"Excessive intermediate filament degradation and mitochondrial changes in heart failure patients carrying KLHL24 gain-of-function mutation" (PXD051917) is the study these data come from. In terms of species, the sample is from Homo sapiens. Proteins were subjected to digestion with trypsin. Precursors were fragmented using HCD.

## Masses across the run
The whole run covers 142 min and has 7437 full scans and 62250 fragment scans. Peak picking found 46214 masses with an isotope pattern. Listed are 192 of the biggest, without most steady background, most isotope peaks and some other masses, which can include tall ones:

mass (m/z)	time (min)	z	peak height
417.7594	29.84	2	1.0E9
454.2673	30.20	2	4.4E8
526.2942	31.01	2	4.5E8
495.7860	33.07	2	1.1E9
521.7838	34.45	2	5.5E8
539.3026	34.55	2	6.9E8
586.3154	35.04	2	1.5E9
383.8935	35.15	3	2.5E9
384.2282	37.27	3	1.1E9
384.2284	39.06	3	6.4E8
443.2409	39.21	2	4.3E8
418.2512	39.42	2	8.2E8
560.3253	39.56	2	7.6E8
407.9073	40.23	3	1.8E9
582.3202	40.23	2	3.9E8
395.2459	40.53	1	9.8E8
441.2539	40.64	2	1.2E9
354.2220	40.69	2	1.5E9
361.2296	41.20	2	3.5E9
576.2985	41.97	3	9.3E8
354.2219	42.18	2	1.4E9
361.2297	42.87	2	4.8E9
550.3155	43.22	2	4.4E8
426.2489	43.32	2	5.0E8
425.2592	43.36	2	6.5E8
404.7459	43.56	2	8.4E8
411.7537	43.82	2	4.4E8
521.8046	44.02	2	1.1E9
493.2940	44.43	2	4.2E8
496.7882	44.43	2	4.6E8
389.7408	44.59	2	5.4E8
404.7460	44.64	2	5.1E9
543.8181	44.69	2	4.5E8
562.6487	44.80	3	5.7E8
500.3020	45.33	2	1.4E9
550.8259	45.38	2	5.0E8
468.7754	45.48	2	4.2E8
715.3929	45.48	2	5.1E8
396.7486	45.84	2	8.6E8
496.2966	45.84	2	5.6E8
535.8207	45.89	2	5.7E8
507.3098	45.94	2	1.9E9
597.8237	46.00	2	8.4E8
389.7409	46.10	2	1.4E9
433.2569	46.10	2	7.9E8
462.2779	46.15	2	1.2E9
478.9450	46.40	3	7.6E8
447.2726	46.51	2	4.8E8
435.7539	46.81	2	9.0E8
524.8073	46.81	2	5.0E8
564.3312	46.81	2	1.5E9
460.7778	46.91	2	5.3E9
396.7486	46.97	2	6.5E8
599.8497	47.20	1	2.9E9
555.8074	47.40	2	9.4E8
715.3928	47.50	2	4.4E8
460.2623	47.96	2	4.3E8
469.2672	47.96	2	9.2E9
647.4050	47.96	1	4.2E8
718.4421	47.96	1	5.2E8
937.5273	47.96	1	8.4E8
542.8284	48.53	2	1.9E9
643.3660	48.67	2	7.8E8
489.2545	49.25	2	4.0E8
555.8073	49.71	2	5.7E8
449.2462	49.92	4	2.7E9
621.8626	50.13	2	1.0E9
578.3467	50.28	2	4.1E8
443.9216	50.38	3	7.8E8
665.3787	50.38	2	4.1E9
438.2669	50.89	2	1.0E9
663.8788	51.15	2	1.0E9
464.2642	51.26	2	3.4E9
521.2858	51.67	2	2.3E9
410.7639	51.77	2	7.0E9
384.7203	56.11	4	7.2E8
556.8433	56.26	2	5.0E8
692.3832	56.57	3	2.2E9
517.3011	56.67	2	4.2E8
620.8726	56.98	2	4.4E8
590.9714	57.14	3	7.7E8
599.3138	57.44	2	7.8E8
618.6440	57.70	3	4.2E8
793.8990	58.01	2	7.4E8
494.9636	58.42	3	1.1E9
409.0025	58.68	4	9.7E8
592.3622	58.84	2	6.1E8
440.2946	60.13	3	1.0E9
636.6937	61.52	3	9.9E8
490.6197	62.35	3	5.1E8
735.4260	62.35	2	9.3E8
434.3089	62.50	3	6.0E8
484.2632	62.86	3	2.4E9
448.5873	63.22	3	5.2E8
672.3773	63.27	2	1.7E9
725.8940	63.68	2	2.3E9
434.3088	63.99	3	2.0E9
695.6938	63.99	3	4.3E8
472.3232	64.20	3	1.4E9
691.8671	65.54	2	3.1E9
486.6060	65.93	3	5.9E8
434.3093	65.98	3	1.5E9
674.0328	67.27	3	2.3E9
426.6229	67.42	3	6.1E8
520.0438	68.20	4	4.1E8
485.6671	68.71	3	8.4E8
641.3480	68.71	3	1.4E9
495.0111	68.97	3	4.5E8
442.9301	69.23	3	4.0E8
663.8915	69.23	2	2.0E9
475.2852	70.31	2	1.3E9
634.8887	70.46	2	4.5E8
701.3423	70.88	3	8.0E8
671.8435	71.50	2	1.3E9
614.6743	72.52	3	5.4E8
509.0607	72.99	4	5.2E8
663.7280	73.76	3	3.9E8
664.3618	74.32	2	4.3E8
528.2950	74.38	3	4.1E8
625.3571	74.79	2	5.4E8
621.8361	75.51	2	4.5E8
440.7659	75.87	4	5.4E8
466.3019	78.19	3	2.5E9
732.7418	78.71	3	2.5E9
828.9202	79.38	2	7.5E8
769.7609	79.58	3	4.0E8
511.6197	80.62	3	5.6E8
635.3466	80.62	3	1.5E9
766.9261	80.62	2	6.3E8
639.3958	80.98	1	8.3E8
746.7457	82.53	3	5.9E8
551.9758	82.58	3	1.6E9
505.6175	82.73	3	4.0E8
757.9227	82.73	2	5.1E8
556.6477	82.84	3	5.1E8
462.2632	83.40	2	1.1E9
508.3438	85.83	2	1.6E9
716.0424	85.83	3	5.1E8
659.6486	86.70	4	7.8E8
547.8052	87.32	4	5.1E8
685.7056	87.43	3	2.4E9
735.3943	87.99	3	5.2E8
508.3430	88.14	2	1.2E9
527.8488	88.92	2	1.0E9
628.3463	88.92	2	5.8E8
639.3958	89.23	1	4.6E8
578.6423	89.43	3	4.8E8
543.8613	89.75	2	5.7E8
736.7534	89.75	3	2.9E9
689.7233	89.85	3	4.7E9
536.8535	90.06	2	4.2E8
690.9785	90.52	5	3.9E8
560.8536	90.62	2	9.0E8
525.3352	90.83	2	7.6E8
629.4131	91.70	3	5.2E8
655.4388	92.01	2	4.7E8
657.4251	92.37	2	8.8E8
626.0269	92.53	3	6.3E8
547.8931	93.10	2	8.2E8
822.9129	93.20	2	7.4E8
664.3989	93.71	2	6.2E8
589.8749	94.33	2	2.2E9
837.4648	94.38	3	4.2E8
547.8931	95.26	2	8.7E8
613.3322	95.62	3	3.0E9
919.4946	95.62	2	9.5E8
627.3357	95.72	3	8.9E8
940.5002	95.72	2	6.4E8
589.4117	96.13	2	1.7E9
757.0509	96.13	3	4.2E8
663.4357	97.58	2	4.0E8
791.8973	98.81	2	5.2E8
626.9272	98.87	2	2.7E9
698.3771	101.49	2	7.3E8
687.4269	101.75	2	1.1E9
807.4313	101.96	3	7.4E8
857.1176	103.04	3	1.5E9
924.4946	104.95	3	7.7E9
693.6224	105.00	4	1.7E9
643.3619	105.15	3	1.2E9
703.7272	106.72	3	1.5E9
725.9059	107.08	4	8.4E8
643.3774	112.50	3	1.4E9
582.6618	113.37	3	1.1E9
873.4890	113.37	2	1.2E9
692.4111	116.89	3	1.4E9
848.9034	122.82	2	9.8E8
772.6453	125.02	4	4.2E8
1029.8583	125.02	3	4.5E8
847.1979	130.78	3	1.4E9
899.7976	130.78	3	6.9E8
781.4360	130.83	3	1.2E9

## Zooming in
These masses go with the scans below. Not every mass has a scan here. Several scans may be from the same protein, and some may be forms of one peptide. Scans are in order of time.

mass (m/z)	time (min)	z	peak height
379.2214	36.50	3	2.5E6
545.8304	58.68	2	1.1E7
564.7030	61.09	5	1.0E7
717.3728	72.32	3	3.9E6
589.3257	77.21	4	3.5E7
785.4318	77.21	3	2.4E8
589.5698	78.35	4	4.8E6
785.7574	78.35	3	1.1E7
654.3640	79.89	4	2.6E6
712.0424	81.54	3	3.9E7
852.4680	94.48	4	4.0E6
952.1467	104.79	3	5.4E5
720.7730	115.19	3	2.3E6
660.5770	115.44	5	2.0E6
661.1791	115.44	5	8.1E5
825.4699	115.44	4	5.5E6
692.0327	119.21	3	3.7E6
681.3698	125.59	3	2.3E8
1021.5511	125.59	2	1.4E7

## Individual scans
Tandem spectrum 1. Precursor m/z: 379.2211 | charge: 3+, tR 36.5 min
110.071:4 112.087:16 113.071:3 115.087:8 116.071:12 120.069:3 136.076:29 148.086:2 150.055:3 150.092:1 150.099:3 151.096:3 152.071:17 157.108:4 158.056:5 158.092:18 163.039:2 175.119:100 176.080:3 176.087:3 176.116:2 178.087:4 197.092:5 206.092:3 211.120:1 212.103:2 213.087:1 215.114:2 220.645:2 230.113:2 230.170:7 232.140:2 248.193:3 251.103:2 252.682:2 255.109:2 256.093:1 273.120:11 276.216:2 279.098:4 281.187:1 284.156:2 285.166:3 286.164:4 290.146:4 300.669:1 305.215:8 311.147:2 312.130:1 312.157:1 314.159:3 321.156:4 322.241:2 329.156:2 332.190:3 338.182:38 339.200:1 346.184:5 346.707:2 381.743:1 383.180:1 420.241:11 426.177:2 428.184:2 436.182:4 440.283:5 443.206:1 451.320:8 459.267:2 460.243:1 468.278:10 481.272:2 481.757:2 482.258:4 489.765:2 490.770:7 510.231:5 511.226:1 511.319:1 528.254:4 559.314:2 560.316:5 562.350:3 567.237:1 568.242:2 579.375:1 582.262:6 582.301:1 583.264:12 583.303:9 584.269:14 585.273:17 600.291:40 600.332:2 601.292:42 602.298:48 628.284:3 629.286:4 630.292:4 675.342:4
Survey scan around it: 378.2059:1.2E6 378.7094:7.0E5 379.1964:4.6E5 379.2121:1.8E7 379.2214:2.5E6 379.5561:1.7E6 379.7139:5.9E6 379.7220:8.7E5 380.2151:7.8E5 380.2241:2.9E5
Candidate sequences:
1. [TMTpro]-RDTINGR (prob. 0.99)
From: Spectrin alpha chain, non-erythrocytic 1 (SPTAN1, Q13813)
Peak annotations: 112.087 -> immonium R-17; 157.108 -> y1-18; 158.092 -> y1-17; 175.119 -> y1; 215.114 -> y2-17; 232.140 -> y2; 305.215 -> tag ion; 329.156 -> y3-17; 339.200 -> b3^2; 346.184 -> y3; 459.267 -> y4; 481.272 -> b6^2; 559.314 -> b2-17; 560.316 -> y5; 675.342 -> y6

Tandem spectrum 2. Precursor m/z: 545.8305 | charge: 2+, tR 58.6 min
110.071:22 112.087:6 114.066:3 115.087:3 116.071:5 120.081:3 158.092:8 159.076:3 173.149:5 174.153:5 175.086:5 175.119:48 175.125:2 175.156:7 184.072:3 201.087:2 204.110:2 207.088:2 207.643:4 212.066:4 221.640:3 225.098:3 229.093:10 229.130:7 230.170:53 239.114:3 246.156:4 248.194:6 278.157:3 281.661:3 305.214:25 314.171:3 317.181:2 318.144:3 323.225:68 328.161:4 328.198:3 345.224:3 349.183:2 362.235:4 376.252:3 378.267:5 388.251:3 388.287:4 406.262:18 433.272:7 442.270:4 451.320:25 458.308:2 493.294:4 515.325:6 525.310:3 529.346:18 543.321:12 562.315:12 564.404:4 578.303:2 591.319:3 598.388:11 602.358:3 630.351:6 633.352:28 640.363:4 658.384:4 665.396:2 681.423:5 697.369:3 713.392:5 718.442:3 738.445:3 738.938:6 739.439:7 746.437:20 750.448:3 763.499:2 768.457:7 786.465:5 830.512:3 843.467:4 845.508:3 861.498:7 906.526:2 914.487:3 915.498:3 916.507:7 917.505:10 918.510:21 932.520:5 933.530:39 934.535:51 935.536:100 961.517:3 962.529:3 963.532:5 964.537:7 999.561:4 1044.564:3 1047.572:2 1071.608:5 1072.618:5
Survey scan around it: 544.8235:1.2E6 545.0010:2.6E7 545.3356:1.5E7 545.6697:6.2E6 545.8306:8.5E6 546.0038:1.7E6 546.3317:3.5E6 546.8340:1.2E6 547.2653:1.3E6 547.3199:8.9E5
Candidate sequences:
1. [TMTpro]-QEALVAR (prob. 0.99)
From: Spectrin alpha chain, non-erythrocytic 1 (SPTAN1, Q13813)
Peak annotations: 112.087 -> immonium R-17; 158.092 -> y1-17; 175.119 -> y1; 229.130 -> y2-17; 246.156 -> y2; 305.214 -> tag ion; 328.198 -> y3-17; 345.224 -> y3; 433.272 -> b1; 458.308 -> y4; 529.346 -> y5; 562.315 -> b2; 633.352 -> b3; 658.384 -> y6; 718.442 -> a4; 746.437 -> b4; 845.508 -> b5

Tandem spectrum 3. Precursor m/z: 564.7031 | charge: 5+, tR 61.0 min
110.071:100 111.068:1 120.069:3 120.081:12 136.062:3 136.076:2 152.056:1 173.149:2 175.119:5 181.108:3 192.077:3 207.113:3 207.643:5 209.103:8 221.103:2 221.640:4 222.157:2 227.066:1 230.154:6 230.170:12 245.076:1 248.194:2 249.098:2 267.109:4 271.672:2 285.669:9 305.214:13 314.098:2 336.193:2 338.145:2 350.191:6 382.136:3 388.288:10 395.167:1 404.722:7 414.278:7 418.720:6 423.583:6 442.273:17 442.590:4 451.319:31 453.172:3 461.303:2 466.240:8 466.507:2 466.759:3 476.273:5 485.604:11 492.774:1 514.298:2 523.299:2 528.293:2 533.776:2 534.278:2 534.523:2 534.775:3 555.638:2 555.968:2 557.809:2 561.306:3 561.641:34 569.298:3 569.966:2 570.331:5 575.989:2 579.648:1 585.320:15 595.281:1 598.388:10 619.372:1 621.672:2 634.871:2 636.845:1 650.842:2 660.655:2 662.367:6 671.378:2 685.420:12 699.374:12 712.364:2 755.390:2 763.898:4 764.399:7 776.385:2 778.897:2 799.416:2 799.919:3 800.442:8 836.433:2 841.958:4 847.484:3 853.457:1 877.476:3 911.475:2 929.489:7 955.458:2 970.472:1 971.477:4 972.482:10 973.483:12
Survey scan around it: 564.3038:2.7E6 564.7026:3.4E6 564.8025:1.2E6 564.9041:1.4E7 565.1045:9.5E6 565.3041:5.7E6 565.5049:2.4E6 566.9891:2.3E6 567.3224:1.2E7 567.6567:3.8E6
Candidate sequences:
1. [TMTpro]-HQEHK[TMTpro]GEIDAHEDSFK[TMTpro] (prob. 0.99)
From: Spectrin alpha chain, non-erythrocytic 1 (SPTAN1, Q13813)
Peak annotations: 110.071 -> immonium H; 120.081 -> immonium F; 181.108 -> internal-AH-28; 209.103 -> internal-AH; 221.640 -> b1^2; 227.066 -> internal-ED-18; 245.076 -> internal-ED; 249.098 -> internal-EH-18; 267.109 -> internal-EH; 285.669 -> b2^2; 305.214 -> tag ion; 338.145 -> internal-AHE; 350.191 -> b3^2; 382.136 -> internal-HED; 395.167 -> internal-QEH; 414.278 -> a1; 418.720 -> b4^2; 423.583 -> b5^3; 442.273 -> b1; 442.590 -> b6^3; 451.319 -> y1; 453.172 -> internal-DAHE; 485.604 -> b7^3; 523.299 -> b8^3; 533.776 -> y6^2; 534.278 -> y6^2+i; 561.641 -> b9^3; 569.298 -> y7^2; 570.331 -> b2; 585.320 -> b10^3; 598.388 -> y2; 619.372 -> internal-K[TMTpro]GE; 634.871 -> b5^2; 671.378 -> a3; 685.420 -> y3; 699.374 -> b3; 712.364 -> b13^3; 776.385 -> y11^2; 800.442 -> y4; 836.433 -> b4; 841.958 -> b9^2; 877.476 -> b10^2; 911.475 -> y5-18; 929.489 -> y5

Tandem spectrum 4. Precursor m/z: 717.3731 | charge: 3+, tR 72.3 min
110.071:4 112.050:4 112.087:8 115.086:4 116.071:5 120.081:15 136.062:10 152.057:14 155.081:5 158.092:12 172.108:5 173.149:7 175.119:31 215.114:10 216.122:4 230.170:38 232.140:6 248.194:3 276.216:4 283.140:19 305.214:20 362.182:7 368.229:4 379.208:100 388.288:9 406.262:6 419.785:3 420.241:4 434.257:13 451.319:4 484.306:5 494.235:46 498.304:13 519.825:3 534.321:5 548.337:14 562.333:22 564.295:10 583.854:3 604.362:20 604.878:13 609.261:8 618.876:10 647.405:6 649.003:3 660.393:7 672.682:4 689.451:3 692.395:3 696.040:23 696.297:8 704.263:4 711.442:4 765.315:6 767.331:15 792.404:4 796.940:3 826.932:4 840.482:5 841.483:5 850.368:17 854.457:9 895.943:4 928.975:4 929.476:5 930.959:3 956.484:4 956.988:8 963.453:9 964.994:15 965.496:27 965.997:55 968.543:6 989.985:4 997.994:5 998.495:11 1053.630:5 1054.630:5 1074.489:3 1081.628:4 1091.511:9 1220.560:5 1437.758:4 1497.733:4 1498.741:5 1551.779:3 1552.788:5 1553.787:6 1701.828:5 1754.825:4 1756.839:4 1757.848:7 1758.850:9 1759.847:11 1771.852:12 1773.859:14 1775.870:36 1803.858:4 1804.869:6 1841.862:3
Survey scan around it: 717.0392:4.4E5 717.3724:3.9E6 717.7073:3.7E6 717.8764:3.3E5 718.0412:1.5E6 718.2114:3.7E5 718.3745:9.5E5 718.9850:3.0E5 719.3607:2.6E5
Candidate sequences:
1. [TMTpro]-EK[TMTpro]EQLM[Oxidation]ASDDFGR (prob. 0.99)
From: Spectrin alpha chain, non-erythrocytic 1 (SPTAN1, Q13813)
Peak annotations: 112.087 -> immonium R-17; 120.081 -> immonium F; 158.092 -> y1-17; 175.119 -> y1; 215.114 -> y2-17; 232.140 -> y2; 305.214 -> tag ion; 362.182 -> y3-17; 379.208 -> y3; 406.262 -> a1; 434.257 -> b1; 494.235 -> y4; 498.304 -> b3^2; 562.333 -> b4^2; 609.261 -> y5; 618.876 -> b5^2; 692.395 -> b6^2; 696.040 -> precursor-64^3; 696.297 -> y6; 767.331 -> y7; 850.368 -> y8-64; 963.453 -> y9-64; 1091.511 -> y10-64; 1220.560 -> y11-64

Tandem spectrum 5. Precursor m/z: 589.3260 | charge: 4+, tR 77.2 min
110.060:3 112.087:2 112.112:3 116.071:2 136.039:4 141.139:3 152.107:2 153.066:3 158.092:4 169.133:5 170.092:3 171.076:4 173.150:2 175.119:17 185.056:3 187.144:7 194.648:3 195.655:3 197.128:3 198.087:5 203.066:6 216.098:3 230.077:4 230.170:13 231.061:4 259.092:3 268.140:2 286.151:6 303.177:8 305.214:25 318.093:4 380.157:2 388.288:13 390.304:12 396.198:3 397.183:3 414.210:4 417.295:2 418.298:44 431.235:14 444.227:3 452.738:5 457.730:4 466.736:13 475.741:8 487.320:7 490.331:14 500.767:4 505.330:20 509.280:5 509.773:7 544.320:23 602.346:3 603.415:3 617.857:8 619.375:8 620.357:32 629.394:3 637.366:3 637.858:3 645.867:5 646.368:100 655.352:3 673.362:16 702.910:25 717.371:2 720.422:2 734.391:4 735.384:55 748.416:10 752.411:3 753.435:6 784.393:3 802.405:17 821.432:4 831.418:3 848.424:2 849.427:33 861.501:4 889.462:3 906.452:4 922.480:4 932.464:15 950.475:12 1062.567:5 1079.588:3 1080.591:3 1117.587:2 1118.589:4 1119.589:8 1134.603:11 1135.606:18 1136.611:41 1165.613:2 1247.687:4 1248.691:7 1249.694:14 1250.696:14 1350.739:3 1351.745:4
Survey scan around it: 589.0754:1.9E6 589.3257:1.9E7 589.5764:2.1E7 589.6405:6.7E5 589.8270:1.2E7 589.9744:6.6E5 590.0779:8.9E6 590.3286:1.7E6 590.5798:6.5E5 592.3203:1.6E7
Candidate sequences:
1. [TMTpro]-LSDDNTIGK[TMTpro]EEIQQR (prob. 0.99)
From: Spectrin alpha chain, non-erythrocytic 1 (SPTAN1, Q13813)
Peak annotations: 112.087 -> immonium R-17; 158.092 -> y1-17; 175.119 -> y1; 185.056 -> internal-SD-18; 198.087 -> internal-NT-18; 203.066 -> internal-SD; 216.098 -> internal-NT; 230.077 -> internal-DN; 231.061 -> internal-DD; 259.092 -> internal-EE; 286.151 -> y2-17; 303.177 -> y2; 305.214 -> tag ion; 318.093 -> internal-SDD; 390.304 -> a1; 414.210 -> y3-17; 418.298 -> b1; 431.235 -> y3; 487.320 -> b2-18; 490.331 -> internal-GK[TMTpro]; 505.330 -> b2; 544.320 -> y4; 602.346 -> b3-18; 603.415 -> internal-IGK[TMTpro]; 617.857 -> y7^2; 619.375 -> internal-GK[TMTpro]E; 620.357 -> b3; 637.366 -> y8-18^2; 637.858 -> y8-17^2; 646.368 -> y8^2; 655.352 -> y5-18; 673.362 -> y5; 702.910 -> y9^2; 717.371 -> b4-18; 735.384 -> b4; 748.416 -> internal-GK[TMTpro]EE; 753.435 -> y10^2; 784.393 -> y6-18; 802.405 -> y6; 821.432 -> a5; 831.418 -> b5-18; 849.427 -> b5; 922.480 -> a6; 932.464 -> b6-18; 950.475 -> b6

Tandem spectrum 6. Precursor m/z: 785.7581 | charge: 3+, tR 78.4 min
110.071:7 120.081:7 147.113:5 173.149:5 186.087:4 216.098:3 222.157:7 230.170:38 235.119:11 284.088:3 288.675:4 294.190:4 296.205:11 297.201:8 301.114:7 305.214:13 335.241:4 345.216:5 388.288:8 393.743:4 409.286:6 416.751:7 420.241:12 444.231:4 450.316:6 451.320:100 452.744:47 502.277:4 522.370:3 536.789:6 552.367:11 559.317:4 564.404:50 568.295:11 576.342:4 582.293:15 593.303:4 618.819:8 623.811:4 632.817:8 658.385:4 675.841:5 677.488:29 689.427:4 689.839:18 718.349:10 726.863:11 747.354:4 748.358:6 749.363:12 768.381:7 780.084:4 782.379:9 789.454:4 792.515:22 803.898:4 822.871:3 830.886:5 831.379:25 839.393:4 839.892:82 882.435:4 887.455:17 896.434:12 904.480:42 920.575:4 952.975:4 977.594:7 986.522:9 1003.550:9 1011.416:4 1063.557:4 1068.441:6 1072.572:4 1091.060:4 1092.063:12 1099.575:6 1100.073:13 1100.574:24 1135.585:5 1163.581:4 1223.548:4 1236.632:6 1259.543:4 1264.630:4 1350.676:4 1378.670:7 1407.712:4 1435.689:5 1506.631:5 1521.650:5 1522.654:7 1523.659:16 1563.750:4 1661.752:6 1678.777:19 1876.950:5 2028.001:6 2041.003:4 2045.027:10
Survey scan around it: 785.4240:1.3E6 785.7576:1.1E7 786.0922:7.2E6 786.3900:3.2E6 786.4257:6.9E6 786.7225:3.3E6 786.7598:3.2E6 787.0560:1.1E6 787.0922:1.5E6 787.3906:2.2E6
Candidate sequences:
1. [TMTpro]-DRVNDVC[Carbamidomethyl]TNGQDLIK[TMTpro] (prob. 0.99)
From: Spectrin alpha chain, non-erythrocytic 1 (SPTAN1, Q13813)
Peak annotations: 186.087 -> internal-GQ; 216.098 -> internal-TN; 288.675 -> b2^2; 301.114 -> internal-GQD; 305.214 -> tag ion; 420.241 -> b1; 444.231 -> b5-17^2; 451.320 -> y1; 452.744 -> b5^2; 502.277 -> b6^2; 559.317 -> b2-17; 564.404 -> y2; 576.342 -> b2; 582.293 -> b7^2; 623.811 -> b8-18^2; 632.817 -> b8^2; 658.385 -> b3-17; 677.488 -> y3; 689.839 -> b9^2; 718.349 -> b10^2; 780.084 -> precursor-17^3; 782.379 -> b11^2; 789.454 -> b4; 792.515 -> y4; 830.886 -> b12-18^2; 831.379 -> b12-17^2; 839.892 -> b12^2; 887.455 -> b5-17; 896.434 -> b13^2; 904.480 -> b5; 920.575 -> y5; 952.975 -> b14^2; 977.594 -> y6; 986.522 -> b6-17; 1003.550 -> b6; 1135.585 -> a7; 1163.581 -> b7; 1236.632 -> a8; 1264.630 -> b8; 1350.676 -> a9; 1378.670 -> b9; 1435.689 -> b10; 1563.750 -> b11; 1661.752 -> b12-17; 1678.777 -> b12

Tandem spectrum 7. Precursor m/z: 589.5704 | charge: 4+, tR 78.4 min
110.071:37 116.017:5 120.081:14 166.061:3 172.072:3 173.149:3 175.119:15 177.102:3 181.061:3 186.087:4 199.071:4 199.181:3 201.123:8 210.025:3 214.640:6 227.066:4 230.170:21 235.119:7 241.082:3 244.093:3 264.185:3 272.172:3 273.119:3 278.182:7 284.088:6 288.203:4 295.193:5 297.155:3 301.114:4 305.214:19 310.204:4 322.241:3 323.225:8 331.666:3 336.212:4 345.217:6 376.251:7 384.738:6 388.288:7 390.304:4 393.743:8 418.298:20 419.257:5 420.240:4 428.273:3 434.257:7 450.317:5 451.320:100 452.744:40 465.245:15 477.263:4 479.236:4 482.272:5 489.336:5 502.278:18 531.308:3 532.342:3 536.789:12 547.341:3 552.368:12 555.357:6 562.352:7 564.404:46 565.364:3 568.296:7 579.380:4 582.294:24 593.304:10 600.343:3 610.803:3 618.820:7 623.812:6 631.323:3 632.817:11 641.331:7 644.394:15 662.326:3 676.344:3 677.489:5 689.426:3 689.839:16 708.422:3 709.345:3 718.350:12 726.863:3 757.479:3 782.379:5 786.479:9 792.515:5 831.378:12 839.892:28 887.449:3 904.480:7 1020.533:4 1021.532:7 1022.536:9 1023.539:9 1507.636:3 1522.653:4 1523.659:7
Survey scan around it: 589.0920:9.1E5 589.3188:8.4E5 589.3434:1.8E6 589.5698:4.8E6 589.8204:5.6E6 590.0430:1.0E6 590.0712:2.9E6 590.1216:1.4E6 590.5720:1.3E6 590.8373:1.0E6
Same neutral mass as scan 6, in a different charge state and at about the same time. Shared peaks include scan 6's b9^2, b10^2, b11^2, b12^2, y1, y2, y3 and y4.
Candidate sequences:
1. [TMTpro]-DRVNDVC[Carbamidomethyl]TNGQDLIK[TMTpro] (prob. 0.99)
From: Spectrin alpha chain, non-erythrocytic 1 (SPTAN1, Q13813)
Peak annotations: 172.072 -> internal-NG; 186.087 -> internal-GQ; 244.093 -> internal-QD; 273.119 -> internal-TNG; 301.114 -> internal-GQD; 305.214 -> tag ion; 420.240 -> b1; 451.320 -> y1; 452.744 -> b5^2; 502.278 -> b6^2; 564.404 -> y2; 582.294 -> b7^2; 623.812 -> b8-18^2; 632.817 -> b8^2; 677.489 -> y3; 689.839 -> b9^2; 709.345 -> b10-18^2; 718.350 -> b10^2; 782.379 -> b11^2; 792.515 -> y4; 831.378 -> b12-17^2; 839.892 -> b12^2; 887.449 -> b5-17; 904.480 -> b5

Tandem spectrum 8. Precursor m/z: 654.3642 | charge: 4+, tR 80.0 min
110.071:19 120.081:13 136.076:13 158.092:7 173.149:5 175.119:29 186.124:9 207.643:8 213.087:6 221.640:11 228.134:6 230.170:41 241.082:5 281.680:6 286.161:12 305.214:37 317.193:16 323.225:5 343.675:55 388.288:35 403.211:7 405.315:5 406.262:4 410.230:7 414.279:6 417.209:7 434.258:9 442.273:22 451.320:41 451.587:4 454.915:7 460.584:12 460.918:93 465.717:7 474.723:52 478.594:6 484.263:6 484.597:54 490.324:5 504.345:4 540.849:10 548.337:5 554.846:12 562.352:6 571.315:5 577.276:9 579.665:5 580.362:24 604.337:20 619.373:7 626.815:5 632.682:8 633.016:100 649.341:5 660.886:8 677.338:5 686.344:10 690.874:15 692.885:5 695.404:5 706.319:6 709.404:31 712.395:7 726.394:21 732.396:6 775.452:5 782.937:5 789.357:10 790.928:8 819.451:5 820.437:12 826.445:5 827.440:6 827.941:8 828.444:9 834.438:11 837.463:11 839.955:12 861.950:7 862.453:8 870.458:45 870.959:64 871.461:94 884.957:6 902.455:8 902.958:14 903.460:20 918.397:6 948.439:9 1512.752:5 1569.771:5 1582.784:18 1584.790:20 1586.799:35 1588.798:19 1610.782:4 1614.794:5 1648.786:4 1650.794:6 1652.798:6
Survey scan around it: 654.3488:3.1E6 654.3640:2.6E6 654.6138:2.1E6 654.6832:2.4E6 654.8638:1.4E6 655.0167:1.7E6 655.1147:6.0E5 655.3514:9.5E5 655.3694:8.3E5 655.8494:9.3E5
Candidate sequences:
1. [TMTpro]-HEDFDK[TMTpro]AINVQEEK[TMTpro] (prob. 0.99)
From: Spectrin alpha chain, non-erythrocytic 1 (SPTAN1, Q13813)
Peak annotations: 110.071 -> immonium H; 120.081 -> immonium F; 221.640 -> b1^2; 281.680 -> y2-18^2; 286.161 -> b2^2; 305.214 -> tag ion; 343.675 -> b3^2; 410.230 -> y4-18^2; 414.279 -> a1; 417.209 -> b4^2; 442.273 -> b1; 451.320 -> y1; 460.918 -> b6^3; 465.717 -> b5-18^2; 474.723 -> b5^2; 484.597 -> b7^3; 562.352 -> y2-18; 571.315 -> b2; 580.362 -> y2; 619.373 -> internal-DK[TMTpro]A; 686.344 -> b3; 690.874 -> b6^2; 695.404 -> internal-FDK[TMTpro]; 709.404 -> y3; 726.394 -> b7^2; 782.937 -> b8^2; 819.451 -> y4-18; 820.437 -> y4-17; 837.463 -> y4; 839.955 -> b9^2; 948.439 -> b5

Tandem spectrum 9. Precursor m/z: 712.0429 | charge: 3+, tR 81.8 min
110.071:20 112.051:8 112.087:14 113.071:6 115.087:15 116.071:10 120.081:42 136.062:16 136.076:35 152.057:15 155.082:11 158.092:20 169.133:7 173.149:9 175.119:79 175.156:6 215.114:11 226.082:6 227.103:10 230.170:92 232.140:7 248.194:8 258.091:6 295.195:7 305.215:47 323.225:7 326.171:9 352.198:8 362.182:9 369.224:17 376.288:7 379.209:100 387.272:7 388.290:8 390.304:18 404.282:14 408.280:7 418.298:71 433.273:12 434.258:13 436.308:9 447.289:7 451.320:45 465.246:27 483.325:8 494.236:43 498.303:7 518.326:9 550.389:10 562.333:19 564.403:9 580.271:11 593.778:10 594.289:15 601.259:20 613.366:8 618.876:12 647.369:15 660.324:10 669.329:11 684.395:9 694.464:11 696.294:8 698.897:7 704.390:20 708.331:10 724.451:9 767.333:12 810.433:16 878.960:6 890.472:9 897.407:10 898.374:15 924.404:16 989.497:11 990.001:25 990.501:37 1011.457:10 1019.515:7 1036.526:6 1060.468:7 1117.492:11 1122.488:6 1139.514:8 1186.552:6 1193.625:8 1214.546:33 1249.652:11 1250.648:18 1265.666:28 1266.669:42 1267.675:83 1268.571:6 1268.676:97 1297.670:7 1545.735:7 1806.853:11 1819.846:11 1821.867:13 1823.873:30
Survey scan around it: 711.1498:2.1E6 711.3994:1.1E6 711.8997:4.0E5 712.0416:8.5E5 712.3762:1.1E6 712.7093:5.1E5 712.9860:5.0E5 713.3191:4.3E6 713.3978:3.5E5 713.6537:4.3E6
Against scan 4, the neutral mass is about 15.99 Da lighter. Shared peaks include that scan's b4^2, b5^2, y1, y2, y3, y4, y6 and y7. Shifted by that mass, divided by the ion's charge: that scan's b6^2 to 684.395.
Candidate sequences:
1. [TMTpro]-EK[TMTpro]EQLMASDDFGR (prob. 0.99)
From: Spectrin alpha chain, non-erythrocytic 1 (SPTAN1, Q13813)
Peak annotations: 112.087 -> immonium R-17; 120.081 -> immonium F; 158.092 -> y1-17; 175.119 -> y1; 215.114 -> y2-17; 232.140 -> y2; 305.215 -> tag ion; 362.182 -> y3-17; 379.209 -> y3; 434.258 -> b1; 494.236 -> y4; 498.303 -> b3^2; 562.333 -> b4^2; 618.876 -> b5^2; 684.395 -> b6^2; 696.294 -> y6; 767.333 -> y7; 898.374 -> y8; 1011.457 -> y9; 1122.488 -> y10-17; 1139.514 -> y10

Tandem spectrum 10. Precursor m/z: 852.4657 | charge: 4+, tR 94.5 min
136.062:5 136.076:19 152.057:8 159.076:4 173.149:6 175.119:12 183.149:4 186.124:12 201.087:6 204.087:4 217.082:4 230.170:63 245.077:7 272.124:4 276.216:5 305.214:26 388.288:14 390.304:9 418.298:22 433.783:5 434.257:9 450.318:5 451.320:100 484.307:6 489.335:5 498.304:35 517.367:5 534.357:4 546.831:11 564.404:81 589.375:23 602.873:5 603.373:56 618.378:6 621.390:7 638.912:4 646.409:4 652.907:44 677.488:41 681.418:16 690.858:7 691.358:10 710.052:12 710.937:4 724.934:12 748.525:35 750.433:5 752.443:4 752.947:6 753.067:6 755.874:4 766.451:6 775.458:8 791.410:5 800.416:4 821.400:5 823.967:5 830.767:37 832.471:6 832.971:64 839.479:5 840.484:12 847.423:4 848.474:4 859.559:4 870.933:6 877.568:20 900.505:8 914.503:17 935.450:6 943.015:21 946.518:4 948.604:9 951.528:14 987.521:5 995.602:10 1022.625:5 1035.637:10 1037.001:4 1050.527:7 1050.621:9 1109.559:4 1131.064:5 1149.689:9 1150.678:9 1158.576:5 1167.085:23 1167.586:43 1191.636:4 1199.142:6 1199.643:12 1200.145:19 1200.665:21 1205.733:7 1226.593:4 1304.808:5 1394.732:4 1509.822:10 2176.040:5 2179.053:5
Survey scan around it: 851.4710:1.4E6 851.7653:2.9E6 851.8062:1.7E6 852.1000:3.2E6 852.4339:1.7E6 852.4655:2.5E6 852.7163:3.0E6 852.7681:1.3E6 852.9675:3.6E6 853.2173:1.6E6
Candidate sequences:
1. EK[TMTpro]EPIVGSTDYGK[TMTpro]DEDSAEALLK[TMTpro] (prob. 0.90)
From: Spectrin alpha chain, non-erythrocytic 1 (SPTAN1, Q13813)
Peak annotations: 136.076 -> immonium Y; 272.124 -> internal-AEA; 305.214 -> tag ion; 451.320 -> y1; 534.357 -> a2; 564.404 -> y2; 677.488 -> y3; 710.052 -> b14^3; 748.525 -> y4; 753.067 -> b15^3; 791.410 -> b16^3; 859.559 -> y5-18; 877.568 -> y5; 948.604 -> y6; 1035.637 -> y7; 1394.732 -> y10

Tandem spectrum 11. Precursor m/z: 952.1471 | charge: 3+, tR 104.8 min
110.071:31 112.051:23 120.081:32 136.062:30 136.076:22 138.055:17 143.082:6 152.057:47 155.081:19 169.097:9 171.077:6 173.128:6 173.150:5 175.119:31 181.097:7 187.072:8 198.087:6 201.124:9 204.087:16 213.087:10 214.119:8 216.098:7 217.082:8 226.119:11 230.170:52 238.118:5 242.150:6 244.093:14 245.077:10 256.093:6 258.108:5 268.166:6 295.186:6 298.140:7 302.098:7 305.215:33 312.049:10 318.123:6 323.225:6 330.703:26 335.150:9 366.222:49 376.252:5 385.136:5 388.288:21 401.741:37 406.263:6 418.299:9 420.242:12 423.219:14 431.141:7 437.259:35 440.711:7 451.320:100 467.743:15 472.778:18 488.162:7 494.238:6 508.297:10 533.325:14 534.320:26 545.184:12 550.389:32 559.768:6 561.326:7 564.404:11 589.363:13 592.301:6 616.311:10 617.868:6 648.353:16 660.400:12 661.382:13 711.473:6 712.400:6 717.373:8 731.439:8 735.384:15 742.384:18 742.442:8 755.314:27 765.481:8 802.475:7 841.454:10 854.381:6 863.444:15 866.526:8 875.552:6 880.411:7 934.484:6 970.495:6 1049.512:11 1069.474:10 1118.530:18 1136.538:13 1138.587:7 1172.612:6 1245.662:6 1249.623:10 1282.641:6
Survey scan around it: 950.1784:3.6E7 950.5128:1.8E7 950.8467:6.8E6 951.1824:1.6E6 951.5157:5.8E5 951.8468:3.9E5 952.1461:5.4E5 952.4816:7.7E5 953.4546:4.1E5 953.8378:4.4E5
Candidate sequences:
1. [TMTpro]-DLN[Deamidated]SQADSLMTSSAFDTSQVK[TMTpro] (prob. 0.99)
From: Spectrin alpha chain, non-erythrocytic 1 (SPTAN1, Q13813)
Peak annotations: 120.081 -> immonium F; 305.215 -> tag ion; 420.242 -> b1; 451.320 -> y1; 533.325 -> b2; 550.389 -> y2; 648.353 -> b3; 717.373 -> b4-18; 735.384 -> b4; 765.481 -> y4; 863.444 -> b5; 866.526 -> y5; 934.484 -> b6; 1049.512 -> b7; 1118.530 -> b8-18; 1136.538 -> b8; 1249.623 -> b9

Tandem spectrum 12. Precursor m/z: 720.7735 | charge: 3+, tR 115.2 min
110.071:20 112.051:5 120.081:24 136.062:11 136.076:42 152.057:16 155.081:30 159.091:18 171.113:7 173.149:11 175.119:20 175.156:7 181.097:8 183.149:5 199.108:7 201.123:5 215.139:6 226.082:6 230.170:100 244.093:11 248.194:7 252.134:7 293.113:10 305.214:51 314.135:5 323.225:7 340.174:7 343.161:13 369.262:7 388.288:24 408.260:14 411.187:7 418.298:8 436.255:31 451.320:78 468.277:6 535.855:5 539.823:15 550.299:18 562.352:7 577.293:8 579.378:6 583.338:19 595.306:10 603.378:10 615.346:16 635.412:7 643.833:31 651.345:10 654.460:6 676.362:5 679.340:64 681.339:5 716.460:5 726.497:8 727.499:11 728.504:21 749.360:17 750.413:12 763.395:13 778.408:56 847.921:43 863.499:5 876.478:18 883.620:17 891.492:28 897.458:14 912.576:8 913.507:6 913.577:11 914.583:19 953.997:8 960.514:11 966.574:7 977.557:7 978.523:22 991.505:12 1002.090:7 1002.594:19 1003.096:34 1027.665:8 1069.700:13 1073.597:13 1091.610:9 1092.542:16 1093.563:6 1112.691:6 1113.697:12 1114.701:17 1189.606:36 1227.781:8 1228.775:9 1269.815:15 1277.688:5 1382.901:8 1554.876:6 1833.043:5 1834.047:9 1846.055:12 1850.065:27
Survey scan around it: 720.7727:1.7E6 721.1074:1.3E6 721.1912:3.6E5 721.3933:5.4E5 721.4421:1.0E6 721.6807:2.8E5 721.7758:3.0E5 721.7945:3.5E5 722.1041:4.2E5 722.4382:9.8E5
Candidate sequences:
1. [TMTpro]-MNEVISLWK[TMTpro]K[TMTpro] (prob. 0.99)
From: Spectrin alpha chain, non-erythrocytic 1 (SPTAN1, Q13813)
Peak annotations: 159.091 -> immonium W; 305.214 -> tag ion; 343.161 -> internal-NEV; 408.260 -> a1; 436.255 -> b1; 451.320 -> y1; 550.299 -> b2; 635.412 -> y5^2; 651.345 -> a3; 679.340 -> b3; 750.413 -> a4; 778.408 -> b4; 863.499 -> a5; 883.620 -> y2; 891.492 -> b5; 960.514 -> b6-18; 978.523 -> b6; 1069.700 -> y3; 1073.597 -> b7-18; 1091.610 -> b7; 1269.815 -> y5; 1277.688 -> b8; 1382.901 -> y6

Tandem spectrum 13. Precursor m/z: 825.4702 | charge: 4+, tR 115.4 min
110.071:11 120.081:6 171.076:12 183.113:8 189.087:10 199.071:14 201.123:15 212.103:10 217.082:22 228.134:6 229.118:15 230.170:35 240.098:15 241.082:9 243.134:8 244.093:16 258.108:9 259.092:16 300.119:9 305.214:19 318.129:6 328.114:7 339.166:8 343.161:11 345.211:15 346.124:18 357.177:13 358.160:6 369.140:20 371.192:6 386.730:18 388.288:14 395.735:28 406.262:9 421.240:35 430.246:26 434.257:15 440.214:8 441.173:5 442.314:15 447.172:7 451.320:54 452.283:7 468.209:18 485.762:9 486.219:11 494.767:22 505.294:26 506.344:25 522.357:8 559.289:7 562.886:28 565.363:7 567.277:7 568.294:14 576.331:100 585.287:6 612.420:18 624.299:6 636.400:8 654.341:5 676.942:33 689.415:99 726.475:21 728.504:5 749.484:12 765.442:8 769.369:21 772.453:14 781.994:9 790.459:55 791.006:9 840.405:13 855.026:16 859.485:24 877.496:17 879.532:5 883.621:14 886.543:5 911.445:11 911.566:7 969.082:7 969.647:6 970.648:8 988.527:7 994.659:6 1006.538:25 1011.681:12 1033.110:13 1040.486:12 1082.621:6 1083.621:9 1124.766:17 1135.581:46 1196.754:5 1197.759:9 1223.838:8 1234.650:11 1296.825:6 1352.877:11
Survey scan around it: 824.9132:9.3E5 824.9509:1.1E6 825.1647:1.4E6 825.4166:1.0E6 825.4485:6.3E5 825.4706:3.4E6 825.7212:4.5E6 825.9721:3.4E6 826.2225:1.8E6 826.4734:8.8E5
Candidate sequences:
1. [TMTpro]-EAALTSEEVGADLEQVEVLQK[TMTpro]K[TMTpro] (prob. 0.99)
From: Spectrin alpha chain, non-erythrocytic 1 (SPTAN1, Q13813)
Peak annotations: 171.076 -> internal-TS-18; 189.087 -> internal-TS; 199.071 -> internal-SE-18; 201.123 -> internal-EV-28; 217.082 -> internal-SE; 228.134 -> internal-QV; 229.118 -> internal-EV; 240.098 -> internal-EQ-18; 241.082 -> internal-EE-18; 243.134 -> internal-LE; 244.093 -> internal-GAD; 258.108 -> internal-EQ; 259.092 -> internal-EE; 300.119 -> internal-TSE-18; 305.214 -> tag ion; 318.129 -> internal-TSE; 328.114 -> internal-SEE-18; 339.166 -> internal-EQV-18; 343.161 -> internal-VGAD; 346.124 -> internal-SEE; 357.177 -> internal-EQV; 358.160 -> internal-EEV; 371.192 -> internal-LEQ; 406.262 -> a1; 434.257 -> b1; 442.314 -> y2^2; 447.172 -> internal-TSEE; 451.320 -> y1; 486.219 -> internal-DLEQ; 505.294 -> b2; 506.344 -> y3^2; 562.886 -> y4^2; 576.331 -> b3; 612.420 -> y5^2; 676.942 -> y6^2; 689.415 -> b4; 726.475 -> y7^2; 772.453 -> b5-18; 781.994 -> y8-17^2; 790.459 -> b5; 855.026 -> y9^2; 859.485 -> b6-18; 877.496 -> b6; 883.621 -> y2; 911.566 -> y10^2; 969.082 -> y11^2; 988.527 -> b7-18; 994.659 -> y3-17; 1006.538 -> b7; 1011.681 -> y3; 1033.110 -> y13^2; 1124.766 -> y4; 1135.581 -> b8; 1223.838 -> y5; 1234.650 -> b9; 1352.877 -> y6
Likely co-fragmented peptide: [TMTpro]-FSDDAAEPNNDAEALVNGFEHGGLAK[TMTpro] (4+, m/z 824.91): 522.357 -> y2; 654.341 -> b3; 749.484 -> y5; 769.369 -> b4; 840.405 -> b5; 886.543 -> y6; 911.445 -> b6; 1040.486 -> b7

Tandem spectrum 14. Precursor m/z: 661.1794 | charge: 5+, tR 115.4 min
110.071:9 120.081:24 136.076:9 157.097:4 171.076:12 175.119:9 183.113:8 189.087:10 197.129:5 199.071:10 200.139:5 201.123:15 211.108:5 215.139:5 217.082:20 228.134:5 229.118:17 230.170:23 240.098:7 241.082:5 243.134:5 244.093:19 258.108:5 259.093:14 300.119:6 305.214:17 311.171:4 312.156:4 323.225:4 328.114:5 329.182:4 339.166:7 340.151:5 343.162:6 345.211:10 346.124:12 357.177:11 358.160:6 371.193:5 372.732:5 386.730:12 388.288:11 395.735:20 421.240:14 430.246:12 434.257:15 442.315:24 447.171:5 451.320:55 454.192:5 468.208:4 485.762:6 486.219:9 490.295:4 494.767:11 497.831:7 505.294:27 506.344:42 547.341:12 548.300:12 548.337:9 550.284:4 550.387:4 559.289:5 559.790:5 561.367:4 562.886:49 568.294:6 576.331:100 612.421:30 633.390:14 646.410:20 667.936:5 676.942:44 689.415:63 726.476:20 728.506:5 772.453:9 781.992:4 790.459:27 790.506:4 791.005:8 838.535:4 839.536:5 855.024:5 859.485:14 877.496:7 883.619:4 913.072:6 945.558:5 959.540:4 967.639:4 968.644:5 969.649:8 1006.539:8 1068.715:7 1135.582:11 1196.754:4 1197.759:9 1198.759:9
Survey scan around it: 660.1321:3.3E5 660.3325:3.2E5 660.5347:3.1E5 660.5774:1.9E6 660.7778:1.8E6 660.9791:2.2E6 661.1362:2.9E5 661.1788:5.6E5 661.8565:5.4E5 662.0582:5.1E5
Candidate sequences:
1. [TMTpro]-EAALTSEEVGADLEQVEVLQK[TMTpro]K[TMTpro] picked at isotope +3 (prob. 0.99)
From: Spectrin alpha chain, non-erythrocytic 1 (SPTAN1, Q13813)
Peak annotations: 157.097 -> internal-VG; 171.076 -> internal-TS-18; 189.087 -> internal-TS; 197.129 -> internal-LT-18; 199.071 -> internal-SE-18; 200.139 -> internal-QV-28; 201.123 -> internal-EV-28; 211.108 -> internal-EV-18; 215.139 -> internal-LT; 217.082 -> internal-SE; 228.134 -> internal-QV; 229.118 -> internal-EV; 240.098 -> internal-EQ-18; 241.082 -> internal-EE-18; 243.134 -> internal-LE; 244.093 -> internal-GAD; 258.108 -> internal-EQ; 259.093 -> internal-EE; 305.214 -> tag ion; 328.114 -> internal-SEE-18; 339.166 -> internal-EQV-18; 340.151 -> internal-EEV-18; 343.162 -> internal-VGAD; 346.124 -> internal-SEE; 357.177 -> internal-EQV; 358.160 -> internal-EEV; 371.193 -> internal-LEQ; 434.257 -> b1; 442.315 -> y2^2; 447.171 -> internal-TSEE; 451.320 -> y1; 486.219 -> internal-DLEQ; 497.831 -> y3-17^2; 505.294 -> b2; 506.344 -> y3^2; 548.337 -> a3; 561.367 -> internal-QK[TMTpro]; 562.886 -> y4^2; 576.331 -> b3; 612.421 -> y5^2; 667.936 -> y6-18^2; 676.942 -> y6^2; 689.415 -> b4; 726.476 -> y7^2; 772.453 -> b5-18; 781.992 -> y8-17^2; 790.459 -> b5; 790.506 -> y8^2; 791.005 -> y8^2+i; 855.024 -> y9^2; 859.485 -> b6-18; 877.496 -> b6; 883.619 -> y2; 1006.539 -> b7; 1135.582 -> b8

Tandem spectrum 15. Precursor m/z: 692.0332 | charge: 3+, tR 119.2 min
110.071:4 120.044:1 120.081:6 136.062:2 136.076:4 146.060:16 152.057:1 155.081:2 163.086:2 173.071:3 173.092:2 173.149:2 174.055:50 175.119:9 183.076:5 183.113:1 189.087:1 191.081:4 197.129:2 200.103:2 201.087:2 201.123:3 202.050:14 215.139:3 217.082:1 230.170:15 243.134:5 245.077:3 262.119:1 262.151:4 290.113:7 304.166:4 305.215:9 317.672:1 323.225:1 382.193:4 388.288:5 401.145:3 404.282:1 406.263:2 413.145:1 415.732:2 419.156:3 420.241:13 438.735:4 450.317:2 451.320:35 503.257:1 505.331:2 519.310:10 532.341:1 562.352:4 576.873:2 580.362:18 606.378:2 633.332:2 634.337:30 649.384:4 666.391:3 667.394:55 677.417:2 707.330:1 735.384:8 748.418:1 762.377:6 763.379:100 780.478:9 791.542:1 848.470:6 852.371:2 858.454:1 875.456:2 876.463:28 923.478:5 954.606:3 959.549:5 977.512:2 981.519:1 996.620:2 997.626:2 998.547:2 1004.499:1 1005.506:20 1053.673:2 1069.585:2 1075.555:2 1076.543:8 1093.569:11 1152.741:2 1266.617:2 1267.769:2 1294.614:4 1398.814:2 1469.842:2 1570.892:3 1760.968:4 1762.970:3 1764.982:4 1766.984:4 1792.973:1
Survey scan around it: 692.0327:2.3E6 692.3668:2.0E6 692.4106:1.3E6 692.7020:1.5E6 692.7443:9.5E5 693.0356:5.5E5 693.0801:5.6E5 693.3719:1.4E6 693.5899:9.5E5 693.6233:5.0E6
Candidate sequences:
1. [TMTpro]-DVDEIEAW[Dioxidation]ISEK[TMTpro] (prob. 0.90)
From: Spectrin alpha chain, non-erythrocytic 1 (SPTAN1, Q13813)
Peak annotations: 173.092 -> internal-EA-28; 183.076 -> internal-EA-18; 183.113 -> internal-IS-18; 189.087 -> internal-SE-28; 201.087 -> internal-EA; 201.123 -> internal-IS; 215.139 -> internal-EI-28; 217.082 -> internal-SE; 243.134 -> internal-EI; 245.077 -> internal-DE; 262.119 -> internal-AW[Dioxidation]-28; 290.113 -> internal-AW[Dioxidation]; 305.215 -> tag ion; 401.145 -> internal-EAW[Dioxidation]-18; 419.156 -> internal-EAW[Dioxidation]; 420.241 -> b1; 451.320 -> y1; 519.310 -> b2; 562.352 -> y2-18; 580.362 -> y2; 634.337 -> b3; 649.384 -> y3-18; 667.394 -> y3; 735.384 -> a4; 763.379 -> b4; 780.478 -> y4; 848.470 -> a5; 858.454 -> b5-18; 876.463 -> b5; 977.512 -> a6; 981.519 -> y5-17; 998.547 -> y5; 1005.506 -> b6; 1069.585 -> y6; 1076.543 -> b7; 1266.617 -> a8; 1294.614 -> b8

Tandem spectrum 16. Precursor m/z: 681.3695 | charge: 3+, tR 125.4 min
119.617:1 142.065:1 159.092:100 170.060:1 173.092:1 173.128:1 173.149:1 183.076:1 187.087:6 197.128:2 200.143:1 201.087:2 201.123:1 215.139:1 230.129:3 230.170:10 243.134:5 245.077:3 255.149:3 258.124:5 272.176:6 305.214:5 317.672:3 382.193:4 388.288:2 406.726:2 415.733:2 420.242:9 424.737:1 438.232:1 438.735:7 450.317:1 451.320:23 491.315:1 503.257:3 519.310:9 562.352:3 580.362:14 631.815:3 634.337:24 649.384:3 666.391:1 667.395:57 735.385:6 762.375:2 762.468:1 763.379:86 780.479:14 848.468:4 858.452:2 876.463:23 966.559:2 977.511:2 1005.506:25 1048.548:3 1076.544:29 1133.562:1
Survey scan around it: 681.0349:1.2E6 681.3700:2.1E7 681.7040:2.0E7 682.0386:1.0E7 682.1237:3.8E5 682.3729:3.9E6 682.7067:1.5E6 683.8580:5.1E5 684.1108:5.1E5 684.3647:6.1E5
Against scan 15, this peptide measures about 31.99 Da lighter. Recurring here: scan 15's b4, b5, b6, b7, y1, y2, y3 and y4. Moved by the same mass: that scan's y5 to 966.559.
Candidate sequences:
1. [TMTpro]-DVDEIEAWISEK[TMTpro] (prob. 0.99)
From: Spectrin alpha chain, non-erythrocytic 1 (SPTAN1, Q13813)
Peak annotations: 159.092 -> immonium W; 173.092 -> internal-EA-28; 173.128 -> internal-IS-28; 183.076 -> internal-EA-18; 201.087 -> internal-EA; 201.123 -> internal-IS; 215.139 -> internal-EI-28; 230.129 -> internal-AW-28; 243.134 -> internal-EI; 245.077 -> internal-DE; 258.124 -> internal-AW; 305.214 -> tag ion; 420.242 -> b1; 451.320 -> y1; 491.315 -> a2; 519.310 -> b2; 562.352 -> y2-18; 580.362 -> y2; 634.337 -> b3; 649.384 -> y3-18; 667.395 -> y3; 735.385 -> a4; 762.468 -> y4-18; 763.379 -> b4; 780.479 -> y4; 848.468 -> a5; 858.452 -> b5-18; 876.463 -> b5; 966.559 -> y5; 977.511 -> a6; 1005.506 -> b6; 1048.548 -> a7; 1076.544 -> b7

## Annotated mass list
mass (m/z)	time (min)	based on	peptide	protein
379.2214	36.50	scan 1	[TMTpro]-RDTINGR	SPTAN1
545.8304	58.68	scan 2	[TMTpro]-QEALVAR	SPTAN1
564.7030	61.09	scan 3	[TMTpro]-HQEHK[TMTpro]GEIDAHEDSFK[TMTpro]	SPTAN1
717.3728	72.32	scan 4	[TMTpro]-EK[TMTpro]EQLM[Oxidation]ASDDFGR	SPTAN1
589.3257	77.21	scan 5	[TMTpro]-LSDDNTIGK[TMTpro]EEIQQR	SPTAN1
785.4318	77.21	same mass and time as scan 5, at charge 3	[TMTpro]-LSDDNTIGK[TMTpro]EEIQQR	SPTAN1
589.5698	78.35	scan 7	[TMTpro]-DRVNDVC[Carbamidomethyl]TNGQDLIK[TMTpro]	SPTAN1
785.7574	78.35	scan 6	[TMTpro]-DRVNDVC[Carbamidomethyl]TNGQDLIK[TMTpro]	SPTAN1
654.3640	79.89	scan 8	[TMTpro]-HEDFDK[TMTpro]AINVQEEK[TMTpro]	SPTAN1
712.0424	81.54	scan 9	[TMTpro]-EK[TMTpro]EQLMASDDFGR	SPTAN1
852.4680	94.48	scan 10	EK[TMTpro]EPIVGSTDYGK[TMTpro]DEDSAEALLK[TMTpro]	SPTAN1
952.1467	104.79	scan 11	[TMTpro]-DLN[Deamidated]SQADSLMTSSAFDTSQVK[TMTpro]	SPTAN1
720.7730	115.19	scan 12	[TMTpro]-MNEVISLWK[TMTpro]K[TMTpro]	SPTAN1
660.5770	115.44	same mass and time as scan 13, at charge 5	[TMTpro]-EAALTSEEVGADLEQVEVLQK[TMTpro]K[TMTpro]	SPTAN1
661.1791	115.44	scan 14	[TMTpro]-EAALTSEEVGADLEQVEVLQK[TMTpro]K[TMTpro] picked at isotope +3	SPTAN1
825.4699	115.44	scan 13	[TMTpro]-EAALTSEEVGADLEQVEVLQK[TMTpro]K[TMTpro]	SPTAN1
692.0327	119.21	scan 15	[TMTpro]-DVDEIEAW[Dioxidation]ISEK[TMTpro]	SPTAN1
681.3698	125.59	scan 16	[TMTpro]-DVDEIEAWISEK[TMTpro]	SPTAN1
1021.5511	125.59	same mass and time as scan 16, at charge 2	[TMTpro]-DVDEIEAWISEK[TMTpro]	SPTAN1

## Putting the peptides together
- Scans 1, 2, 3, 4, 5, 6, 7, 8, 9, 10, 11, 12, 13, 14, 15 and 16: 12 peptides of Spectrin alpha chain, non-erythrocytic 1 (SPTAN1, Q13813). These scans cover residues 273-285, 403-418, 653-662, 759-765, 908-930, 1111-1132, 1487-1500, 1559-1570, 1716-1736, 1739-1745, 1830-1844 and 1924-1938 of its 2472 residues.